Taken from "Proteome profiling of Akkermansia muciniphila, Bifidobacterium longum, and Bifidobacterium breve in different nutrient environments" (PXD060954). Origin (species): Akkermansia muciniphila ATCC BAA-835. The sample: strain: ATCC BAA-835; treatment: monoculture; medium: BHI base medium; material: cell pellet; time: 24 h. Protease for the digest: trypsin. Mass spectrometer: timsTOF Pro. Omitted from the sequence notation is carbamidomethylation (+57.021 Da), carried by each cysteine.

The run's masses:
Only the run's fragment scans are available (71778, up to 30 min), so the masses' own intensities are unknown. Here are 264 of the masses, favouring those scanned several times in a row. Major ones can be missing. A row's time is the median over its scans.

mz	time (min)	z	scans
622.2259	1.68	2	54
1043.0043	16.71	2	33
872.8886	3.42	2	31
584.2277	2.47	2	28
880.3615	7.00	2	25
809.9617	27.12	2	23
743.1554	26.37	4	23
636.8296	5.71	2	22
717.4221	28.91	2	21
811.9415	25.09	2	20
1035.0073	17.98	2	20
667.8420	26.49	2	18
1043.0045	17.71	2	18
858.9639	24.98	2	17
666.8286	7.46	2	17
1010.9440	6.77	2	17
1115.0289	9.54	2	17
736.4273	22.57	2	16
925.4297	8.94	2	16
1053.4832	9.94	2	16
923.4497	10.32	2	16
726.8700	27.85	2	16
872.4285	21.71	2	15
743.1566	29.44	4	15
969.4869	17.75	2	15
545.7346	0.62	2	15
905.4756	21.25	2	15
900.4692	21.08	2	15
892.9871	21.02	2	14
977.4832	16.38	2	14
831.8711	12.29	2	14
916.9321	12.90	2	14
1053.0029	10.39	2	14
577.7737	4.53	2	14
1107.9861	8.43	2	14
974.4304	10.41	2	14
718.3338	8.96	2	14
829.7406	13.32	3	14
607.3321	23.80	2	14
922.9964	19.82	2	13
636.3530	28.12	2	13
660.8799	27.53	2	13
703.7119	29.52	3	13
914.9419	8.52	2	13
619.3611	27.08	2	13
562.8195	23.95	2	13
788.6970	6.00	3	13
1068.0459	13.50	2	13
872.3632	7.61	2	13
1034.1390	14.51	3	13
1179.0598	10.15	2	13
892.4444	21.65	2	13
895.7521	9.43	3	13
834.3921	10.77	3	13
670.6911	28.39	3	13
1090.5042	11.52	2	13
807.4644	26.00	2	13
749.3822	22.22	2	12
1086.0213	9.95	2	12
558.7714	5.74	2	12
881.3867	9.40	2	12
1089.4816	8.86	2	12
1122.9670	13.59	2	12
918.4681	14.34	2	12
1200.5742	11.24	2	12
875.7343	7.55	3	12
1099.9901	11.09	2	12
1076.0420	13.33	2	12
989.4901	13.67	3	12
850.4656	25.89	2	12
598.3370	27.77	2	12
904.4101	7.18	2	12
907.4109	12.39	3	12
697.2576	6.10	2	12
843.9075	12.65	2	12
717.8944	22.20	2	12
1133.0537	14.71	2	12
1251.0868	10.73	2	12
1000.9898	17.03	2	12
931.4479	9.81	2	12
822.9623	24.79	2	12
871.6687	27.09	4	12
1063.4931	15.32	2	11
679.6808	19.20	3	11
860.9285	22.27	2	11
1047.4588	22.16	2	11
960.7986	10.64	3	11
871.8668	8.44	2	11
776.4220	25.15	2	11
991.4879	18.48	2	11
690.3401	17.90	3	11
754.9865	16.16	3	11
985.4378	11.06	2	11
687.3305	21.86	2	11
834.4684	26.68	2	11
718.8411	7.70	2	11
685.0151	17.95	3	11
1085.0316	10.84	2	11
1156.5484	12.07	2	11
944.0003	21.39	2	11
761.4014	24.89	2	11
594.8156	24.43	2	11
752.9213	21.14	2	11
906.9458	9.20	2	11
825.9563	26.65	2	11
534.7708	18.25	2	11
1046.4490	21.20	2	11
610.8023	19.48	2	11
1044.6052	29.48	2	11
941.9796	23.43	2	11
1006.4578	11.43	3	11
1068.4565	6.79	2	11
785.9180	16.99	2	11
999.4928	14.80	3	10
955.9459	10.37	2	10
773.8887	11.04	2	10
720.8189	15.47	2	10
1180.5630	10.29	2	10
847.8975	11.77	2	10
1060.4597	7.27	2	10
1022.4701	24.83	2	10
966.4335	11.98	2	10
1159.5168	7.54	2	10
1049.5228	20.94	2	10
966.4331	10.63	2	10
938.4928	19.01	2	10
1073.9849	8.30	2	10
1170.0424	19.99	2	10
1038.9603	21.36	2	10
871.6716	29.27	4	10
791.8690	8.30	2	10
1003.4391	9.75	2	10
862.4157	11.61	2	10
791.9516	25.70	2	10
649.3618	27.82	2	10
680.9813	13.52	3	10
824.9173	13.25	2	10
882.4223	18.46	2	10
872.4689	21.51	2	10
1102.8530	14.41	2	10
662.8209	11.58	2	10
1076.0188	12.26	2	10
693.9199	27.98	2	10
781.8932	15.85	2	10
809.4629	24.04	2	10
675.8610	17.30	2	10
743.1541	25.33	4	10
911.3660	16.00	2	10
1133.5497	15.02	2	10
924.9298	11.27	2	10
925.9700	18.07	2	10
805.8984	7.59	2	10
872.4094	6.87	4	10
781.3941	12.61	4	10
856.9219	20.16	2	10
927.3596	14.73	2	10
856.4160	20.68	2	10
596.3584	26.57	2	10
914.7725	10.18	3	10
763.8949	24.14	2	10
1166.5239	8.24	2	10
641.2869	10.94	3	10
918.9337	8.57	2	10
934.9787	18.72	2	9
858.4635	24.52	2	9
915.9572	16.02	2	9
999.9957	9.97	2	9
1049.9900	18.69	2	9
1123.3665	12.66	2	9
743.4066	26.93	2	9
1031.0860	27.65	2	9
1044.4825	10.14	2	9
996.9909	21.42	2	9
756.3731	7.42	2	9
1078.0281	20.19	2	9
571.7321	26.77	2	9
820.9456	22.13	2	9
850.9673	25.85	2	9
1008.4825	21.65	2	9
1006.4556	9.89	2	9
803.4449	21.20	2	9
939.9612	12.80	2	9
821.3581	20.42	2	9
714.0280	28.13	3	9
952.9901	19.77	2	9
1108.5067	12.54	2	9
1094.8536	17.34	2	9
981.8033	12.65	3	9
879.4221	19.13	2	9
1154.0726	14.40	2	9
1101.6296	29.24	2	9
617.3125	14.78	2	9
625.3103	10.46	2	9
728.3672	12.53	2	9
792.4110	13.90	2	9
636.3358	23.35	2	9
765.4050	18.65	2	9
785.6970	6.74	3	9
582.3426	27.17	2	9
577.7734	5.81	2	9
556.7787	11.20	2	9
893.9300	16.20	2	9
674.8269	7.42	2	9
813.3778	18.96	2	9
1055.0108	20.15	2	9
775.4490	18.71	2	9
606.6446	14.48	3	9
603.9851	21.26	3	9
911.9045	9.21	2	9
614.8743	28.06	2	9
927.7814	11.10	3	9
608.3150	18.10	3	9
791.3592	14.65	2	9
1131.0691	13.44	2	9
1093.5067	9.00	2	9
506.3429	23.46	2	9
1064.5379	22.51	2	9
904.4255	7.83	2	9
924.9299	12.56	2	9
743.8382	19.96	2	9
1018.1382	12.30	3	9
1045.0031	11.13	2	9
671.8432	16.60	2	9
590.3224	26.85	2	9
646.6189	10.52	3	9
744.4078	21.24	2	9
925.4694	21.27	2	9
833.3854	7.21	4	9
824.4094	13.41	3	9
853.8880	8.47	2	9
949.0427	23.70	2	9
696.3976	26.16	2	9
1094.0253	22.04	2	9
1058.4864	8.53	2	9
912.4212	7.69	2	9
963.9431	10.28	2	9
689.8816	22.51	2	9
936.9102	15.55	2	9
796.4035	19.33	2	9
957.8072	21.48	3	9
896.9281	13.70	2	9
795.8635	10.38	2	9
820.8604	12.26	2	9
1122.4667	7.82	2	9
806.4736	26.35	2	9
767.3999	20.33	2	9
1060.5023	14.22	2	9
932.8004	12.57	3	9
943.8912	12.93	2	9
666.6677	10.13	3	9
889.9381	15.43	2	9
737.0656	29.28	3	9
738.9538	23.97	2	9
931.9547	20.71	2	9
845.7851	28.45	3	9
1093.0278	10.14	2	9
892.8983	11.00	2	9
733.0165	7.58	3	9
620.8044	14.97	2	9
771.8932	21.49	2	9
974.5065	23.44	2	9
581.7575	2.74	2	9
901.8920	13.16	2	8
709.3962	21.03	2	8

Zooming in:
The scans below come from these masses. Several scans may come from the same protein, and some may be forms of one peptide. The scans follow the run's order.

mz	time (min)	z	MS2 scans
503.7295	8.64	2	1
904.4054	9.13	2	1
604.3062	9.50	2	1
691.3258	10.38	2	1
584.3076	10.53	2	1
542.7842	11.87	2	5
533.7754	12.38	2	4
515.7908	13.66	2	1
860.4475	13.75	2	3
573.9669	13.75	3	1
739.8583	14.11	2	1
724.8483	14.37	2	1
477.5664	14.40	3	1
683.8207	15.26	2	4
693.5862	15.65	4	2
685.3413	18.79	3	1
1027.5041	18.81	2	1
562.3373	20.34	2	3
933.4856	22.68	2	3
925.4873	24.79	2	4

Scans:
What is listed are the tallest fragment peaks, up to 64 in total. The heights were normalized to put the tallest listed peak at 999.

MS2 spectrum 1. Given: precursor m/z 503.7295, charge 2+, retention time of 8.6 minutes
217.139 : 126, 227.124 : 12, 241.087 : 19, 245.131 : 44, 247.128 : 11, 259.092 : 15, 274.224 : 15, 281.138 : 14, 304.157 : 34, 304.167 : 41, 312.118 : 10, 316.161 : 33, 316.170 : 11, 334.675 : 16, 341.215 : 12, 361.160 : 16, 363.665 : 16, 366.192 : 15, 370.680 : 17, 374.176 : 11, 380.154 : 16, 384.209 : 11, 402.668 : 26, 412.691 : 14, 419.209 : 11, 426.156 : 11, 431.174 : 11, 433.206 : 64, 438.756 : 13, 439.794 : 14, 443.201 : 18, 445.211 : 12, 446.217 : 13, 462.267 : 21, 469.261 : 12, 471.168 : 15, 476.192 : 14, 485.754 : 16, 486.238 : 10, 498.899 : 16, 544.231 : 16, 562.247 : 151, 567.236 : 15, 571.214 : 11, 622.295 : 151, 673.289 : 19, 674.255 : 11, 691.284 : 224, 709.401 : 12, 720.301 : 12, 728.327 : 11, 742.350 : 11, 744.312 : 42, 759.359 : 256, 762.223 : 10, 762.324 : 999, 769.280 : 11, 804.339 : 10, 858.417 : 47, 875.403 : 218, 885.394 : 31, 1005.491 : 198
Best hit: MLAEEEER (prob. 0.99)
Protein: HlyD family efflux transporter periplasmic adaptor subunit (Amuc_0694, B2UPZ6)
Assigned peaks: a2 217.139 | b2-H2O 227.124 | b2 245.131 | internal EE 259.092 | y2 304.157 | b3 316.170 | y3 433.206 | b4 445.211 | y4-H2O 544.231 | y4 562.247 | y5-H2O 673.289 | y5-NH3 674.255 | y5 691.284 | y6-H2O 744.312 | y6 762.324 | y7 875.403
Probable co-eluting peptide: FVHCSLSR (2+, m/z 503.25): y4 462.267 | y5 622.295 | y6 759.359 | y7 858.417

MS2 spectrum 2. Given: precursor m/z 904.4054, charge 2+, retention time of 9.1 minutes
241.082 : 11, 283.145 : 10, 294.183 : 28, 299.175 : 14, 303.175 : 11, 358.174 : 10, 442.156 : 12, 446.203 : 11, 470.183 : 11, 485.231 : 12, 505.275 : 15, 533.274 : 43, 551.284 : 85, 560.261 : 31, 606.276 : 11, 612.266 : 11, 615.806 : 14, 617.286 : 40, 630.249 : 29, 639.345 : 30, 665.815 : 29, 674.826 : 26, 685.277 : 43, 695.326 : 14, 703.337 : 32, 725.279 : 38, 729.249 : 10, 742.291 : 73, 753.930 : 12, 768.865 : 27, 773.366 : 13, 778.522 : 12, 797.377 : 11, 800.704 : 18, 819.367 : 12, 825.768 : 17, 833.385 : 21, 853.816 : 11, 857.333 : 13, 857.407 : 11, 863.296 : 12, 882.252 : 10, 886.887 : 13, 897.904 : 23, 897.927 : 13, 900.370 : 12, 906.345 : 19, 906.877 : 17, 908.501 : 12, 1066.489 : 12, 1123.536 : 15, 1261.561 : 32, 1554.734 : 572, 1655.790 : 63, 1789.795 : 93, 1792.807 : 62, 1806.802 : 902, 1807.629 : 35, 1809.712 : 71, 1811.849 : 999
Best hit: not identified

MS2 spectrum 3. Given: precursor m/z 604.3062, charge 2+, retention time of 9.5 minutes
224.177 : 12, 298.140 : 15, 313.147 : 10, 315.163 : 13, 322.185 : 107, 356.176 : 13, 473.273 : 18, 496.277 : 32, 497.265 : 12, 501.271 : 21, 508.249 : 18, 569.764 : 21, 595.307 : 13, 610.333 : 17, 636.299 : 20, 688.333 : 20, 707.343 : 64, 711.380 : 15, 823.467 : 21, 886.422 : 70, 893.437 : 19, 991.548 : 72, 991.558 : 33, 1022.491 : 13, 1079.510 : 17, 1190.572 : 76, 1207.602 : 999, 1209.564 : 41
Best hit: KGESVAQADFR (prob. 0.99)
Protein: HlyD family efflux transporter periplasmic adaptor subunit (Amuc_0694, B2UPZ6)
Assigned peaks: b3-NH3 298.140 | b3 315.163 | y2 322.185 | a5 473.273 | b5 501.271 | y4 508.249 | precursor-H2O(2+) 595.307 | y5 636.299 | y6 707.343 | b9 886.422 | y8 893.437 | y9 1022.491 | y10 1079.510 | precursor 1207.602

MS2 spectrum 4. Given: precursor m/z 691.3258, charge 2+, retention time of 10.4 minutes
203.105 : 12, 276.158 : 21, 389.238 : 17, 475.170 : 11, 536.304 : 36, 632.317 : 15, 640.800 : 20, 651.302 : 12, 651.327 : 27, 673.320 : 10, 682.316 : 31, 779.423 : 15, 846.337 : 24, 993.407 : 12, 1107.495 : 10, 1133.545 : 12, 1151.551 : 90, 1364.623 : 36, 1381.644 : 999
Best hit: TEEDQKDFLEK (prob. 0.99)
Protein: HlyD family efflux transporter periplasmic adaptor subunit (Amuc_0694, B2UPZ6)
Assigned peaks: a2 203.105 | y2 276.158 | y3 389.238 | b4 475.170 | y4 536.304 | y10(2+) 640.800 | y5 651.327 | precursor-H2O(2+) 682.316 | y6 779.423 | b7 846.337 | b8 993.407 | y9-H2O 1133.545 | y9 1151.551 | precursor 1381.644

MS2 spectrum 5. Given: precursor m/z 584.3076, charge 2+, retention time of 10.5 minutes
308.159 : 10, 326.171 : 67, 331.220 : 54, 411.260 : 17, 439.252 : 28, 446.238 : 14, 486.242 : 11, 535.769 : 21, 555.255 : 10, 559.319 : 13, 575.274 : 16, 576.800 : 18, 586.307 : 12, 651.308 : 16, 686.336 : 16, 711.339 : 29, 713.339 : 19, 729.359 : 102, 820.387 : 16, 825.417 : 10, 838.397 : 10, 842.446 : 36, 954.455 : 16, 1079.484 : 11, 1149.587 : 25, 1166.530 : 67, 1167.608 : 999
Best hit: PVEIPEGDRR (prob. 0.99)
Protein: Uncharacterized protein (CXU09_06460, A0AAP8T993)
Assigned peaks: b3-H2O 308.159 | b3 326.171 | y2 331.220 | a4 411.260 | b4 439.252 | y3 446.238 | y8(2+) 486.242 | y6-H2O 711.339 | y6 729.359 | y7-NH3 825.417 | y7 842.446 | y8-NH3 954.455 | precursor 1167.608

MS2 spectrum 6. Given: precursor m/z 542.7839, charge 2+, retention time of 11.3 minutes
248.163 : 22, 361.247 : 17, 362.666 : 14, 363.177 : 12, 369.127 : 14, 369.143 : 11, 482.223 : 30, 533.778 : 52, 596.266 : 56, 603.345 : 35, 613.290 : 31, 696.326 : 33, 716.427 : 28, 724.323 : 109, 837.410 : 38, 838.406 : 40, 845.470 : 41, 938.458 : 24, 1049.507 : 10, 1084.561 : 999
Best hit: QE[Dehydrated]ELNQLTK (prob. 0.85)
Protein: HlyD family efflux transporter periplasmic adaptor subunit (Amuc_0694, B2UPZ6)
Assigned peaks: y2 248.163 | y3 361.247 | b3 369.143 | b4 482.223 | precursor-H2O(2+) 533.778 | b5 596.266 | y5 603.345 | a6 696.326 | y6 716.427 | b6 724.323 | b7 837.410 | b7 13C 838.406 | y7 845.470 | b8 938.458 | precursor 1084.561

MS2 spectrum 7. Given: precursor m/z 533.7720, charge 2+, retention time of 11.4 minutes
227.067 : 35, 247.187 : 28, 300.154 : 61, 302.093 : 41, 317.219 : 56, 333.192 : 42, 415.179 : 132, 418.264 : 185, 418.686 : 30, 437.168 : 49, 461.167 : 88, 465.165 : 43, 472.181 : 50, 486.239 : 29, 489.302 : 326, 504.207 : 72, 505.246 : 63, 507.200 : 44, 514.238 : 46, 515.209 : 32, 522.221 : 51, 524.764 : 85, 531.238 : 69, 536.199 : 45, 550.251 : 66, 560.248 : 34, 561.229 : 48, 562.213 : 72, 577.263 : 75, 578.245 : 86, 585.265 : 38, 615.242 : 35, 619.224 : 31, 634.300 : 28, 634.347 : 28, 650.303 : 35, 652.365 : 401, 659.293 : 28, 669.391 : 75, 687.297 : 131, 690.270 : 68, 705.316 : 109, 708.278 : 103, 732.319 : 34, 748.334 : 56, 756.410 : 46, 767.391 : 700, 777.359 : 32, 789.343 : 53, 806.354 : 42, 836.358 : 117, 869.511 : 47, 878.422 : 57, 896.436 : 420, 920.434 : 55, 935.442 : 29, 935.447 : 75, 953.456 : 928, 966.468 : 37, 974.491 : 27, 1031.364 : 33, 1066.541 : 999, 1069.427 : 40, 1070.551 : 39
Best hit: LGEDYATAVK (prob. 0.99)
Protein: HlyD family efflux transporter periplasmic adaptor subunit (Amuc_0694, B2UPZ6)
Assigned peaks: b3 300.154 | y3 317.219 | b4 415.179 | y4 418.264 | y5 489.302 | precursor-H2O(2+) 524.764 | a5 550.251 | b5 578.245 | y6 652.365 | b7-H2O 732.319 | y7 767.391 | y8-H2O 878.422 | y8 896.436 | b9 920.434 | y9-H2O 935.447 | y9 953.456 | precursor 1066.541

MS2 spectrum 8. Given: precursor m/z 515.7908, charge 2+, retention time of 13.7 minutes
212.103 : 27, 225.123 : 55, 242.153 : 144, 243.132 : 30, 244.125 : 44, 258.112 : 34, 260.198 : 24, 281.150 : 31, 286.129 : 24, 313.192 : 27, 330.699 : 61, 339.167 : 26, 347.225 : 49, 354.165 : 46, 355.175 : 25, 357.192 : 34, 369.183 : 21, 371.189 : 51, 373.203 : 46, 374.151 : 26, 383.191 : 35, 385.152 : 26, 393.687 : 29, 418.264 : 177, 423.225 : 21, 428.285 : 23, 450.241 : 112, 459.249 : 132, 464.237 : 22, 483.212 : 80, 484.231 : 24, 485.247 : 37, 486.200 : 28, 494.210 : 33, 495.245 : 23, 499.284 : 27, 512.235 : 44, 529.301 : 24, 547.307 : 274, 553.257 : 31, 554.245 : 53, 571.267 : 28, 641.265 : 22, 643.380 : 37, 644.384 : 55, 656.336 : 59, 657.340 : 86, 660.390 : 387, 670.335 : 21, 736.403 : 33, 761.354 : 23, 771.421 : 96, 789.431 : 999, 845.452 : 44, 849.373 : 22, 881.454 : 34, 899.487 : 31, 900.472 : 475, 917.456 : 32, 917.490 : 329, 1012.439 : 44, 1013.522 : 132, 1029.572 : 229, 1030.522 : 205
Best hit: IQELEASLK (prob. 0.99)
Protein: Uncharacterized protein (Amuc_1784, B2UMP6)
Assigned peaks: b2-NH3 225.123 | b2 242.153 | internal EL 243.132 | y2 260.198 | y6(2+) 330.699 | y3 347.225 | b3-NH3 354.165 | b3 371.189 | y4 418.264 | y8-H2O(2+) 450.241 | y8(2+) 459.249 | y5-H2O 529.301 | y5 547.307 | y6 660.390 | y7-H2O 771.421 | y7 789.431 | y8-H2O 899.487 | y8-NH3 900.472 | y8 917.490

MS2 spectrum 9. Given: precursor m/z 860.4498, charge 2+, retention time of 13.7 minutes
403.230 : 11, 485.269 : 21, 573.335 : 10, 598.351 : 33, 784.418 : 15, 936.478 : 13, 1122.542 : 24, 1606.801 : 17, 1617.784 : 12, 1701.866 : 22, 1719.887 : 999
Best hit: LKNELGESEFAVQGAK (prob. 0.90)
Protein: HlyD family efflux transporter periplasmic adaptor subunit (Amuc_0694, B2UPZ6)
Assigned peaks: y4 403.230 | b4 485.269 | y6 573.335 | b5 598.351 | b7 784.418 | y9 936.478 | y11 1122.542 | y15 1606.801 | precursor 1719.887

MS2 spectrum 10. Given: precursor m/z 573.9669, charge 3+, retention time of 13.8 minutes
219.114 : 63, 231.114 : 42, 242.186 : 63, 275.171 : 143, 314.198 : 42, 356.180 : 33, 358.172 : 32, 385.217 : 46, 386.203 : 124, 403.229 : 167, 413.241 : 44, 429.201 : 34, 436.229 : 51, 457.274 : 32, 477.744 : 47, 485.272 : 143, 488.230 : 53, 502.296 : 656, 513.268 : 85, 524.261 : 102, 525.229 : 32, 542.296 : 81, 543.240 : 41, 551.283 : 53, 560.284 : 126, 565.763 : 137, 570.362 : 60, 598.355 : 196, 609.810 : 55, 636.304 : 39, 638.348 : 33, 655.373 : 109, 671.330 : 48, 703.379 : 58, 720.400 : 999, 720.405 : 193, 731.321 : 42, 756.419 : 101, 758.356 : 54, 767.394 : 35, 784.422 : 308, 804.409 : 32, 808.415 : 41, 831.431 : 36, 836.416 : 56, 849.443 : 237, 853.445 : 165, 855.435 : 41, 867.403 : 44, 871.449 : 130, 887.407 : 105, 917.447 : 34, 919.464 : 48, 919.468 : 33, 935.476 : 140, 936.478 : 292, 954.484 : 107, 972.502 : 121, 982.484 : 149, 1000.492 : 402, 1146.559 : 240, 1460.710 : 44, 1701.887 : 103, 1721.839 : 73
The same neutral mass as scan 9, at another charge and at about the same time. The peaks in common include that scan's b4, b5, b7, y4 and y9.
Best hit: LKNELGESEFAVQGAK (prob. 0.99)
Protein: HlyD family efflux transporter periplasmic adaptor subunit (Amuc_0694, B2UPZ6)
Assigned peaks: internal FA 219.114 | b2 242.186 | y3 275.171 | y4-H2O 385.217 | y4-NH3 386.203 | y4 403.229 | b8(2+) 436.229 | a4 457.274 | b4 485.272 | y5 502.296 | y10-H2O(2+) 524.261 | a5 570.362 | b5 598.355 | b6-NH3 638.348 | b6 655.373 | y7-NH3 703.379 | y7 720.405 | a7 756.419 | b7-NH3 767.394 | b7 784.422 | y8-H2O 831.431 | y8 849.443 | b8-H2O 853.445 | b8 871.449 | y9 936.478 | a9 972.502 | b9-H2O 982.484 | b9 1000.492 | y14-H2O 1460.710

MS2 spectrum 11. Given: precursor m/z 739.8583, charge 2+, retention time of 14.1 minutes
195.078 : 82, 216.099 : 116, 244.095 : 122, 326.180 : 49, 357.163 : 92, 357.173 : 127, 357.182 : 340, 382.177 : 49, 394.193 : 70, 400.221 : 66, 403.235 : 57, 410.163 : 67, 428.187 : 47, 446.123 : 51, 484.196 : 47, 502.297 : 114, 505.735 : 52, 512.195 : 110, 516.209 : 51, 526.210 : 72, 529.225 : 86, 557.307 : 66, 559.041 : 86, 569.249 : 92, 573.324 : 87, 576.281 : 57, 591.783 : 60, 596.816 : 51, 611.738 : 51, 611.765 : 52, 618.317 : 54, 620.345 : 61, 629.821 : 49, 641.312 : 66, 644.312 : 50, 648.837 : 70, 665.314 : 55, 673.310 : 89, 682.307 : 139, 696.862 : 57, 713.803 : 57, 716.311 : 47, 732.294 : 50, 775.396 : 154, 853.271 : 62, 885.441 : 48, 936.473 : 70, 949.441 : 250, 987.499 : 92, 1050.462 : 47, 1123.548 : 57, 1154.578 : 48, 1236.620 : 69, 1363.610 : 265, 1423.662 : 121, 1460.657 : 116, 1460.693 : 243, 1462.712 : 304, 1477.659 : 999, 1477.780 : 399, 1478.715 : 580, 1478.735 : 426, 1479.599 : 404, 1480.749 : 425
Compared with scan 10, the neutral mass is about 241.18 Da lighter. Recurring here: that scan's y4, y5 and y9. Moved by the same mass: scan 10's b4 to 244.095 (b2 here), b5 to 357.173 (b3 here).
Best hit: NELGESEFAVQGAK (prob. 0.90)
Protein: HlyD family efflux transporter periplasmic adaptor subunit (Amuc_0694, B2UPZ6)
Assigned peaks: a2 216.099 | b2 244.095 | b3 357.173 | y4 403.235 | y5 502.297 | b5-NH3 526.210 | y12(2+) 618.317 | y9 936.473 | precursor 1478.715

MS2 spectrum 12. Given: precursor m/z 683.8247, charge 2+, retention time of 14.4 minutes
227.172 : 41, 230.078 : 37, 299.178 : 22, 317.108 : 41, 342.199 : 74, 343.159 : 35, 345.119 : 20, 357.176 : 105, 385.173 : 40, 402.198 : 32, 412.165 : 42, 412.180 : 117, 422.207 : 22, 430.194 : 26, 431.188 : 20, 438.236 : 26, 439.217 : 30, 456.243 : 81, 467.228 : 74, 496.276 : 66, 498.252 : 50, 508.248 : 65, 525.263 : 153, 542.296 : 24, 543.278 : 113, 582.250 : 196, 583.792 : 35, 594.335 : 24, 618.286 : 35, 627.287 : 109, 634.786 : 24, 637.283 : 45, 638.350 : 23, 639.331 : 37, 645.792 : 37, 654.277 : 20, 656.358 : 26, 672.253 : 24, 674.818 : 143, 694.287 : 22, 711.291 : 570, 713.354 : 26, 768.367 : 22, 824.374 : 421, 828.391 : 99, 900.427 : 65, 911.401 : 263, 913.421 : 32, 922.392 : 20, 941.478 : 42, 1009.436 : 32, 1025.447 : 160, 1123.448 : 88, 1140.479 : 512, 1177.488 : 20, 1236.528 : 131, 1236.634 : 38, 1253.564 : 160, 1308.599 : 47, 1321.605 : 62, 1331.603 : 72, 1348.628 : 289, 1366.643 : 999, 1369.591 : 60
Best hit: ILDNSIEDYER (prob. 0.99)
Protein: HlyD family efflux transporter periplasmic adaptor subunit (Amuc_0694, B2UPZ6)
Assigned peaks: b2 227.172 | internal DN 230.078 | internal DNS 317.108 | b3 342.199 | internal LDN 343.159 | internal LDNS 430.194 | b4-H2O 438.236 | b4-NH3 439.217 | b4 456.243 | y3 467.228 | b5-H2O 525.263 | b5 543.278 | y4 582.250 | y10-H2O(2+) 618.286 | y10(2+) 627.287 | b6-H2O 638.350 | b6-NH3 639.331 | b6 656.358 | precursor-H2O(2+) 674.818 | y5 711.291 | b7-NH3 768.367 | y6 824.374 | b8 900.427 | y7 911.401 | y8 1025.447 | y9-NH3 1123.448 | y9 1140.479 | y10-NH3 1236.528 | y10 1253.564 | precursor 1366.643

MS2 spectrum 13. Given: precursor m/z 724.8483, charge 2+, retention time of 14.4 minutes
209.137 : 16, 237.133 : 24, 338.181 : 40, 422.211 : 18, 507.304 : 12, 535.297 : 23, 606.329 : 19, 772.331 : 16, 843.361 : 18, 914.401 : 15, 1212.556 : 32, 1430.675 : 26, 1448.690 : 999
Best hit: HVGGALAAMTSDYR (prob. 0.90)
Protein: Uncharacterized protein (CXU09_06460, A0AAP8T993)
Assigned peaks: a2 209.137 | b2 237.133 | y2 338.181 | b5 422.211 | a6 507.304 | b6 535.297 | b7 606.329 | y6 772.331 | y7 843.361 | y8 914.401 | y12 1212.556 | precursor 1448.690

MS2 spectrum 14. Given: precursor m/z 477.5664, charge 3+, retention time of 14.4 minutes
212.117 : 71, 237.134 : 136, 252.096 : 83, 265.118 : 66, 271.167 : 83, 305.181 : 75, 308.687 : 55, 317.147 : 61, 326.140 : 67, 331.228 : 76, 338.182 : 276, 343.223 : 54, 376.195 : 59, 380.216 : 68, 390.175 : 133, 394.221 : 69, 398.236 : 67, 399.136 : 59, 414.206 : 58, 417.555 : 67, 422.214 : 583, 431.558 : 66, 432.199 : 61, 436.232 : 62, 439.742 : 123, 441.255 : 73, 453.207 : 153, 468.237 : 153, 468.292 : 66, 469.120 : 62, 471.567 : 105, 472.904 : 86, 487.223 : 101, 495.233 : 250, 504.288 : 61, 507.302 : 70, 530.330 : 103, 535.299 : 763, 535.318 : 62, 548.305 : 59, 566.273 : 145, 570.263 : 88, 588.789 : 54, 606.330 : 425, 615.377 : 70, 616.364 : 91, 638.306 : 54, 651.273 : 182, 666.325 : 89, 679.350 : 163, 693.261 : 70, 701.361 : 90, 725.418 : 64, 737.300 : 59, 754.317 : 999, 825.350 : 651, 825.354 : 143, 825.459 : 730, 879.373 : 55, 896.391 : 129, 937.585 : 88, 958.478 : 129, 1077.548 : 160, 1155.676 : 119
Against scan 13, the neutral mass is about 18.00 Da lighter. Recurring here: that scan's b2, b5, b6, b7 and y2. Shifted by that mass: that scan's y6 to 754.317, y7 to 825.354, y8 to 896.391.
Best hit: HVGGALAAMT[Dehydrated]SDYR (prob. 0.50); HVGGALAAMTS[Dehydrated]DYR (prob. 0.35)
Same sequence; the site is what is uncertain.
Protein: Uncharacterized protein (CXU09_06460, A0AAP8T993)
Assigned peaks (first sequence): b2 237.134 | y2 338.182 | a5 394.221 | b5 422.214 | y3 453.207 | precursor-H2O(3+) 471.567 | a6 507.302 | b6 535.299 | b7 606.330 | y13-H2O(2+) 638.306 | y6 754.317 | y7 825.354 | y8-NH3 879.373 | y8 896.391

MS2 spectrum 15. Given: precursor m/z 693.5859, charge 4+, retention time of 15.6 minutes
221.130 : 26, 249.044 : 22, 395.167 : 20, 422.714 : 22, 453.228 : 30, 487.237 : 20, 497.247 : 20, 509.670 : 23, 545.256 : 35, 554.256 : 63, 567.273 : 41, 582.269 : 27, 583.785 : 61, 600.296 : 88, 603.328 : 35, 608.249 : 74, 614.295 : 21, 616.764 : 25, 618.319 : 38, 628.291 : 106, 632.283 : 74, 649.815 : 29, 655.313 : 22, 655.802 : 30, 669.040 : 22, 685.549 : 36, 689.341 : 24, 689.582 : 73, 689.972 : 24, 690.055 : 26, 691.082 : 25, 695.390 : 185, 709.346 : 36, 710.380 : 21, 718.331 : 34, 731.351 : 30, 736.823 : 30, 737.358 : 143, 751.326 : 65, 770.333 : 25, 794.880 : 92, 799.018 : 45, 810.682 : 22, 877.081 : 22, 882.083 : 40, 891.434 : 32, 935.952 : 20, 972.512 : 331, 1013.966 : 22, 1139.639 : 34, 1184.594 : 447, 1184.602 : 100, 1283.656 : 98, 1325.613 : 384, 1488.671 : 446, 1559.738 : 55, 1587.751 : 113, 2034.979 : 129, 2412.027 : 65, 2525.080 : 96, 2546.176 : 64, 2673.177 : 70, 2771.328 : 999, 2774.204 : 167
Best hit: KVDGEAHPASDFAYVPDPEKPSTWK (prob. 0.90)
Protein: Uncharacterized protein (CXU09_06460, A0AAP8T993)
Assigned peaks: internal GEAH 395.167 | b9(2+) 453.228 | b11-H2O(2+) 545.256 | b11(2+) 554.256 | internal PDPEK 567.273 | b6 600.296 | y5 618.319 | precursor-NH3(4+) 689.341 | b7 737.358 | y8 972.512 | y10 1184.594 | y11 1283.656 | b13 1325.613 | b14 1488.671 | a15 1559.738 | b15 1587.751 | y18 2034.979 | precursor 2771.328

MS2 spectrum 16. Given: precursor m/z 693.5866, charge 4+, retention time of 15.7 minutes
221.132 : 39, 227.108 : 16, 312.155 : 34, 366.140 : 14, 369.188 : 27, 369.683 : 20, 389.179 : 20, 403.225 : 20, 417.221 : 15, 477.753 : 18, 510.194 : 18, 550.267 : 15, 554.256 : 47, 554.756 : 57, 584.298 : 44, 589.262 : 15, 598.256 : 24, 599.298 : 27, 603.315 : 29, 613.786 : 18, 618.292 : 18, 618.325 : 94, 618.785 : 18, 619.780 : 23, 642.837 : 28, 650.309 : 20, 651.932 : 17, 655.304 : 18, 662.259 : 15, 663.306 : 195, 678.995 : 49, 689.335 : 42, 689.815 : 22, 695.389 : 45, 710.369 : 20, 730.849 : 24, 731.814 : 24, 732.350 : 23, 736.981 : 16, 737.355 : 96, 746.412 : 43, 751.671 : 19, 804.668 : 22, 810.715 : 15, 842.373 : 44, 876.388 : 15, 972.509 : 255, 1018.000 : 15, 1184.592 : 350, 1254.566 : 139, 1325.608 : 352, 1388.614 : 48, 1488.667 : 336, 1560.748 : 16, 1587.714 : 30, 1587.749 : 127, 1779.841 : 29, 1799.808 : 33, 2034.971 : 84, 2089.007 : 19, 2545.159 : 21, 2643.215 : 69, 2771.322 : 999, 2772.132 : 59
The same precursor as scan 15 and at about the same time. Shared peaks include scan 15's b11(2+), b13, b14, b15, y5, y8, y10 and y18.
Best hit: KVDGEAHPASDFAYVPDPEKPSTWK (prob. 0.90)
Protein: Uncharacterized protein (CXU09_06460, A0AAP8T993)
Assigned peaks: internal VPD 312.155 | b7(2+) 369.188 | y8-H2O(2+) 477.753 | b11(2+) 554.256 | b11(2+) 13C 554.756 | internal PASDFA 589.262 | y5 618.325 | b12-H2O(2+) 618.785 | b13(2+) 663.306 | y18(3+) 678.995 | precursor-NH3(4+) 689.335 | b7 737.355 | y6 746.412 | y8 972.509 | y18(2+) 1018.000 | y10 1184.592 | b12 1254.566 | b13 1325.608 | b14 1488.667 | b15 1587.749 | y15 1779.841 | b17 1799.808 | y18 2034.971 | y24 2643.215 | precursor 2771.322

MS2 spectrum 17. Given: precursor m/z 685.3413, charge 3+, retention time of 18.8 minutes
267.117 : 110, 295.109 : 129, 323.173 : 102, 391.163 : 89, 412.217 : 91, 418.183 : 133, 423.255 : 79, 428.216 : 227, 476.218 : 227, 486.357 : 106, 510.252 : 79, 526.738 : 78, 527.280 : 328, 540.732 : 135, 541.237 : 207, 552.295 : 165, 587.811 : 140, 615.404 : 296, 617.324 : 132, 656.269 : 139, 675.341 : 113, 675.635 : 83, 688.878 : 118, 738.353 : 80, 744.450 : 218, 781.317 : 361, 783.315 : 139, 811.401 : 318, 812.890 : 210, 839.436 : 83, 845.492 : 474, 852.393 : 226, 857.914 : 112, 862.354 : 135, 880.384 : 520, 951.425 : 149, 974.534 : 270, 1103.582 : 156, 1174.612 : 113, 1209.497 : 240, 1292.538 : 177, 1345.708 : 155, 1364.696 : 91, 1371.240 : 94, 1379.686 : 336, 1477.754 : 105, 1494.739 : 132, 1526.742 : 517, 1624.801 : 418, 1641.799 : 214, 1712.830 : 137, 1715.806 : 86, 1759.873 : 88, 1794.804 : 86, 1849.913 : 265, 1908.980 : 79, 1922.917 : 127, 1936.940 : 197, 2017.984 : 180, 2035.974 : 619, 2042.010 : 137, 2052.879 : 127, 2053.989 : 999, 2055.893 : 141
Best hit: MYKDDQVAEETEEIILK (prob. 0.90)
Protein: HlyD family efflux transporter periplasmic adaptor subunit (Amuc_0694, B2UPZ6)
Assigned peaks: a2 267.117 | b2 295.109 | b6(2+) 391.163 | y7(2+) 423.255 | b8(2+) 476.218 | y4 486.357 | b9(2+) 540.732 | y9(2+) 552.295 | y10(2+) 587.811 | y5 615.404 | y6 744.450 | b6 781.317 | y7 845.492 | a7 852.393 | b7 880.384 | b8 951.425 | y8 974.534 | y9 1103.582 | y10 1174.612 | b10 1209.497 | b11-H2O 1292.538 | y15 1759.873 | b15 1794.804 | precursor 2053.989

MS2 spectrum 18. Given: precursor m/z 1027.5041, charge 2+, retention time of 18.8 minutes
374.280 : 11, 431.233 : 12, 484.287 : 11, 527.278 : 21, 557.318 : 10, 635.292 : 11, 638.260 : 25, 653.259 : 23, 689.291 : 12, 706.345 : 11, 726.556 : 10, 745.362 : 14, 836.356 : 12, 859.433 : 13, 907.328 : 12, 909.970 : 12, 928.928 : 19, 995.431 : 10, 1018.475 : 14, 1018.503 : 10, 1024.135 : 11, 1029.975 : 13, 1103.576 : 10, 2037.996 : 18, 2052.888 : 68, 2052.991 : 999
Best hit: MYKDDQVAEETEEIILK (prob. 0.60)
Protein: HlyD family efflux transporter periplasmic adaptor subunit (Amuc_0694, B2UPZ6), if the peptide is right
Assigned peaks: b5 653.259 | precursor-H2O(2+) 1018.503 | y9 1103.576

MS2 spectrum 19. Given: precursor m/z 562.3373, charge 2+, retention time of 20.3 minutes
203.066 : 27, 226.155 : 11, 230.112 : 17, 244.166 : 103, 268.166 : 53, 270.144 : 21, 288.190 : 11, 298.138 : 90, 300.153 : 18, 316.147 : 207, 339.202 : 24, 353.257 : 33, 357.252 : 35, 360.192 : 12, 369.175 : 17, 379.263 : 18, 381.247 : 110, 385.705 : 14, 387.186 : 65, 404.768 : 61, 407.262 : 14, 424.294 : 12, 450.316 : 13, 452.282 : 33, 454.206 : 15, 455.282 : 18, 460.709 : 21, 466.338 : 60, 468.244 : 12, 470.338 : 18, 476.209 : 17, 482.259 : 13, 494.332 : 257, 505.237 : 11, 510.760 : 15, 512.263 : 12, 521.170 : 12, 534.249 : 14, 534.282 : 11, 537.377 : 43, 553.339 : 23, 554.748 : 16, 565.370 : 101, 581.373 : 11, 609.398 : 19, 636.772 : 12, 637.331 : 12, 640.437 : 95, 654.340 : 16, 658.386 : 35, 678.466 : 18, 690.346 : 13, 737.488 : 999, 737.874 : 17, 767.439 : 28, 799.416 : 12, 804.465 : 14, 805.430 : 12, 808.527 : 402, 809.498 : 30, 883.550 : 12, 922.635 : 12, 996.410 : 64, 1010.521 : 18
Best hit: DSIAPGILLPK (prob. 0.99)
Protein: HlyD family efflux transporter periplasmic adaptor subunit (Amuc_0694, B2UPZ6)
Assigned peaks: b2 203.066 | y2-H2O 226.155 | y2 244.166 | internal PGI 268.166 | b3-H2O 298.138 | b3 316.147 | internal IAPG 339.202 | y3 357.252 | b4-H2O 369.175 | internal PGIL 381.247 | b4 387.186 | y8(2+) 404.768 | y4 470.338 | internal PGILL 494.332 | precursor-H2O(2+) 553.339 | y6 640.437 | b7 654.340 | y7 737.488 | b8 767.439 | y8 808.527

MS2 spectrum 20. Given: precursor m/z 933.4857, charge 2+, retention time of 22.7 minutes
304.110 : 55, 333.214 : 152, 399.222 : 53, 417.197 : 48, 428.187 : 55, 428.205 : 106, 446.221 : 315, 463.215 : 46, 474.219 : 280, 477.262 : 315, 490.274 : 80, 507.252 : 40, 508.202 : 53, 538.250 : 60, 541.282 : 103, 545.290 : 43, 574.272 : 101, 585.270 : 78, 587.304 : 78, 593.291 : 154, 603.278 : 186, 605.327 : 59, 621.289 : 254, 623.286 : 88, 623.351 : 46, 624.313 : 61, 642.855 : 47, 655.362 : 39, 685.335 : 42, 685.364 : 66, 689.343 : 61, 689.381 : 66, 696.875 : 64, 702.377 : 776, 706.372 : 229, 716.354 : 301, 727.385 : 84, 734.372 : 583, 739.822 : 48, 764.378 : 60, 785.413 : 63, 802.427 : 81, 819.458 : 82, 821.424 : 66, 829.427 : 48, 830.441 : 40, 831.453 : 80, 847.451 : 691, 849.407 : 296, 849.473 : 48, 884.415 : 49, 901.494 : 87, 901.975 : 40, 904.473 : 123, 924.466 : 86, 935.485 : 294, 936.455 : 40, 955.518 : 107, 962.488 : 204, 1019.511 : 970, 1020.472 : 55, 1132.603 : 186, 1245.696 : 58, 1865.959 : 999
Best hit: GTSDIFLLGIM[Oxidation]PQGSSVK (prob. 0.99)
Protein: HlyD family efflux transporter periplasmic adaptor subunit (Amuc_0694, B2UPZ6)
Assigned peaks: y3 333.214 | internal TSDI 417.197 | a5 446.221 | internal SDIF 463.215 | b5 474.219 | y5 477.262 | y6-H2O 587.304 | a6 593.291 | b6-H2O 603.278 | y6 605.327 | b6 621.289 | y12(2+) 623.351 | y7-NH3 685.364 | y13(2+) 696.875 | y7 702.377 | a7 706.372 | b7-H2O 716.354 | b7 734.372 | y8-CH4SO 785.413 | y15-NH3(2+) 802.427 | a8 819.458 | b8 847.451 | y8 849.407 | b9 904.473 | precursor-H2O(2+) 924.466 | y10-CH4SO 955.518 | y9 962.488 | y10 1019.511 | y11 1132.603 | y12 1245.696 | precursor 1865.959

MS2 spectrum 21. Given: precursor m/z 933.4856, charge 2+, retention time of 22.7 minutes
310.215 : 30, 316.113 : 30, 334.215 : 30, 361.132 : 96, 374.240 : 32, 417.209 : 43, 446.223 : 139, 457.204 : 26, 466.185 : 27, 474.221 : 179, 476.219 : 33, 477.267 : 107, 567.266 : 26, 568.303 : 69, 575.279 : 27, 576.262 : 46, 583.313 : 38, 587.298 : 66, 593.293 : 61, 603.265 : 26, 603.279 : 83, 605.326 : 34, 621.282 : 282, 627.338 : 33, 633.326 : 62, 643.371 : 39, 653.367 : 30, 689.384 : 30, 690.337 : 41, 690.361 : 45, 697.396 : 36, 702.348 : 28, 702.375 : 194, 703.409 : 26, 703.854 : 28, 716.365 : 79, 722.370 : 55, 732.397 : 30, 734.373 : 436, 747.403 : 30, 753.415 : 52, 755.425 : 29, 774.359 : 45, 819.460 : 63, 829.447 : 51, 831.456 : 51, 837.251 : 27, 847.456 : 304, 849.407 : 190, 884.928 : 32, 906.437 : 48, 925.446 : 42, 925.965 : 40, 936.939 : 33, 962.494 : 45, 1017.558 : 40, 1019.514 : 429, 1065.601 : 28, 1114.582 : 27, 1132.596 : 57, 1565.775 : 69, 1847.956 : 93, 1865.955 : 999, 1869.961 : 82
The same precursor as scan 20 and at about the same time. Shared peaks include scan 20's b8, y5, y6, y7, y8, y9, y10 and y11.
Best hit: GTSDIFLLGIM[Oxidation]PQGSSVK (prob. 0.99)
Protein: HlyD family efflux transporter periplasmic adaptor subunit (Amuc_0694, B2UPZ6)
Assigned peaks: b4 361.132 | internal IFL 374.240 | a5 446.223 | internal PQGSS 457.204 | b5 474.221 | y5 477.267 | a6 593.293 | b6-H2O 603.279 | y6 605.326 | b6 621.282 | y7 702.375 | b7-H2O 716.365 | b7 734.373 | y14(2+) 753.415 | a8 819.460 | b8-H2O 829.447 | b8 847.456 | y8 849.407 | y9 962.494 | b10 1017.558 | y10 1019.514 | y11-H2O 1114.582 | y11 1132.596 | precursor 1865.955

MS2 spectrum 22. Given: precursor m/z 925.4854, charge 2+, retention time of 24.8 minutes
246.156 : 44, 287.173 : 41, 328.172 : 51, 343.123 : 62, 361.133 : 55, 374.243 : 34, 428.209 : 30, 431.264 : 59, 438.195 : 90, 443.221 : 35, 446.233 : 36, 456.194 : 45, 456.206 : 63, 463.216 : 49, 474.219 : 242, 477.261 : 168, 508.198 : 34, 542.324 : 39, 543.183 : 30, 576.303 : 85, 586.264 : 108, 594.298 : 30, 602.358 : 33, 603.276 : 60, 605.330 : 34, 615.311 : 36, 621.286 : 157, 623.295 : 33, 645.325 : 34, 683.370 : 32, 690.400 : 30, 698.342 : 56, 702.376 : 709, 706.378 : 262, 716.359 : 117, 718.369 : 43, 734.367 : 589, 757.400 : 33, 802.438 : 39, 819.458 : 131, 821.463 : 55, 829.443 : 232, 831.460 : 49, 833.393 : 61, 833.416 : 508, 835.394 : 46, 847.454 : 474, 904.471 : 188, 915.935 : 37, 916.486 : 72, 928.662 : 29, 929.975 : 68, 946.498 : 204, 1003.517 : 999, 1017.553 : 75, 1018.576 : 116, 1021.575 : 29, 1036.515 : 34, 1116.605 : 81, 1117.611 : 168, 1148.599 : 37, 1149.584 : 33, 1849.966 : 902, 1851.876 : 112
Compared with scan 21, the neutral mass is about 16.00 Da lighter. The peaks in common include scan 21's b5, b6, b7, b8, b10, y5, y6 and y7. Moved by the same mass: that scan's y8 to 833.416, y9 to 946.498, y10 to 1003.517, y11 to 1116.605.
Best hit: GTSDIFLLGIMPQGSSVK (prob. 0.99)
Protein: HlyD family efflux transporter periplasmic adaptor subunit (Amuc_0694, B2UPZ6)
Assigned peaks: b4-H2O 343.123 | b4 361.133 | internal IFL 374.243 | internal FLLG 431.264 | b5-H2O 456.206 | internal SDIF 463.216 | b5 474.219 | y5 477.261 | b6-H2O 603.276 | y6 605.330 | b6 621.286 | y7 702.376 | a7 706.378 | b7-H2O 716.359 | b7 734.367 | a8 819.458 | b8-H2O 829.443 | y8 833.416 | b8 847.454 | b9 904.471 | precursor-H2O(2+) 916.486 | y9 946.498 | y10 1003.517 | b10 1017.553 | y11 1116.605 | b11 1148.599 | precursor 1849.966

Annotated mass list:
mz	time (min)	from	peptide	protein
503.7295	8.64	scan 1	MLAEEEER	HlyD family efflux transporter periplasmic adaptor subunit (B2UPZ6)
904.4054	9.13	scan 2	unlabelled	-
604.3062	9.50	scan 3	KGESVAQADFR	HlyD family efflux transporter periplasmic adaptor subunit (B2UPZ6)
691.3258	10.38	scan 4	TEEDQKDFLEK	HlyD family efflux transporter periplasmic adaptor subunit (B2UPZ6)
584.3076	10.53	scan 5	PVEIPEGDRR	Uncharacterized protein (A0AAP8T993)
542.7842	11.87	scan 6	QE[Dehydrated]ELNQLTK	HlyD family efflux transporter periplasmic adaptor subunit (B2UPZ6)
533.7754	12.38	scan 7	LGEDYATAVK	HlyD family efflux transporter periplasmic adaptor subunit (B2UPZ6)
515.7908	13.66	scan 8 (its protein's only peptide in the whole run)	IQELEASLK	Uncharacterized protein (B2UMP6) (rests on one peptide)
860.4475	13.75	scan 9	LKNELGESEFAVQGAK	HlyD family efflux transporter periplasmic adaptor subunit (B2UPZ6)
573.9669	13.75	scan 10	LKNELGESEFAVQGAK	HlyD family efflux transporter periplasmic adaptor subunit (B2UPZ6)
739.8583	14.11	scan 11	NELGESEFAVQGAK	HlyD family efflux transporter periplasmic adaptor subunit (B2UPZ6)
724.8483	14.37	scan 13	HVGGALAAMTSDYR	Uncharacterized protein (A0AAP8T993)
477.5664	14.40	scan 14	HVGGALAAMT[Dehydrated]SDYR (site uncertain)	Uncharacterized protein (A0AAP8T993)
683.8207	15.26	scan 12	ILDNSIEDYER	HlyD family efflux transporter periplasmic adaptor subunit (B2UPZ6)
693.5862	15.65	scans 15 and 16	KVDGEAHPASDFAYVPDPEKPSTWK	Uncharacterized protein (A0AAP8T993)
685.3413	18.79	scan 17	MYKDDQVAEETEEIILK	HlyD family efflux transporter periplasmic adaptor subunit (B2UPZ6)
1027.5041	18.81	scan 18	MYKDDQVAEETEEIILK (uncertain)	HlyD family efflux transporter periplasmic adaptor subunit (B2UPZ6), if the peptide is right
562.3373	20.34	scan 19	DSIAPGILLPK	HlyD family efflux transporter periplasmic adaptor subunit (B2UPZ6)
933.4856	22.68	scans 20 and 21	GTSDIFLLGIM[Oxidation]PQGSSVK	HlyD family efflux transporter periplasmic adaptor subunit (B2UPZ6)
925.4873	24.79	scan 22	GTSDIFLLGIMPQGSSVK	HlyD family efflux transporter periplasmic adaptor subunit (B2UPZ6)

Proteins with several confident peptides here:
- Scans 1, 3, 4, 6, 7, 9, 10, 11, 12, 17, 19, 20, 21 and 22: 11 peptides of HlyD family efflux transporter periplasmic adaptor subunit (Amuc_0694, B2UPZ6). These scans cover residues 24-34, 46-85, 122-132, 137-144, 156-181, 183-198 and 212-221 of its 394 residues. Scan 18 may belong here too.
- Scans 5, 13, 14, 15 and 16: 3 peptides of Uncharacterized protein (CXU09_06460, A0AAP8T993). These scans cover residues 11-35, 43-56 and 59-68 of its 86 residues.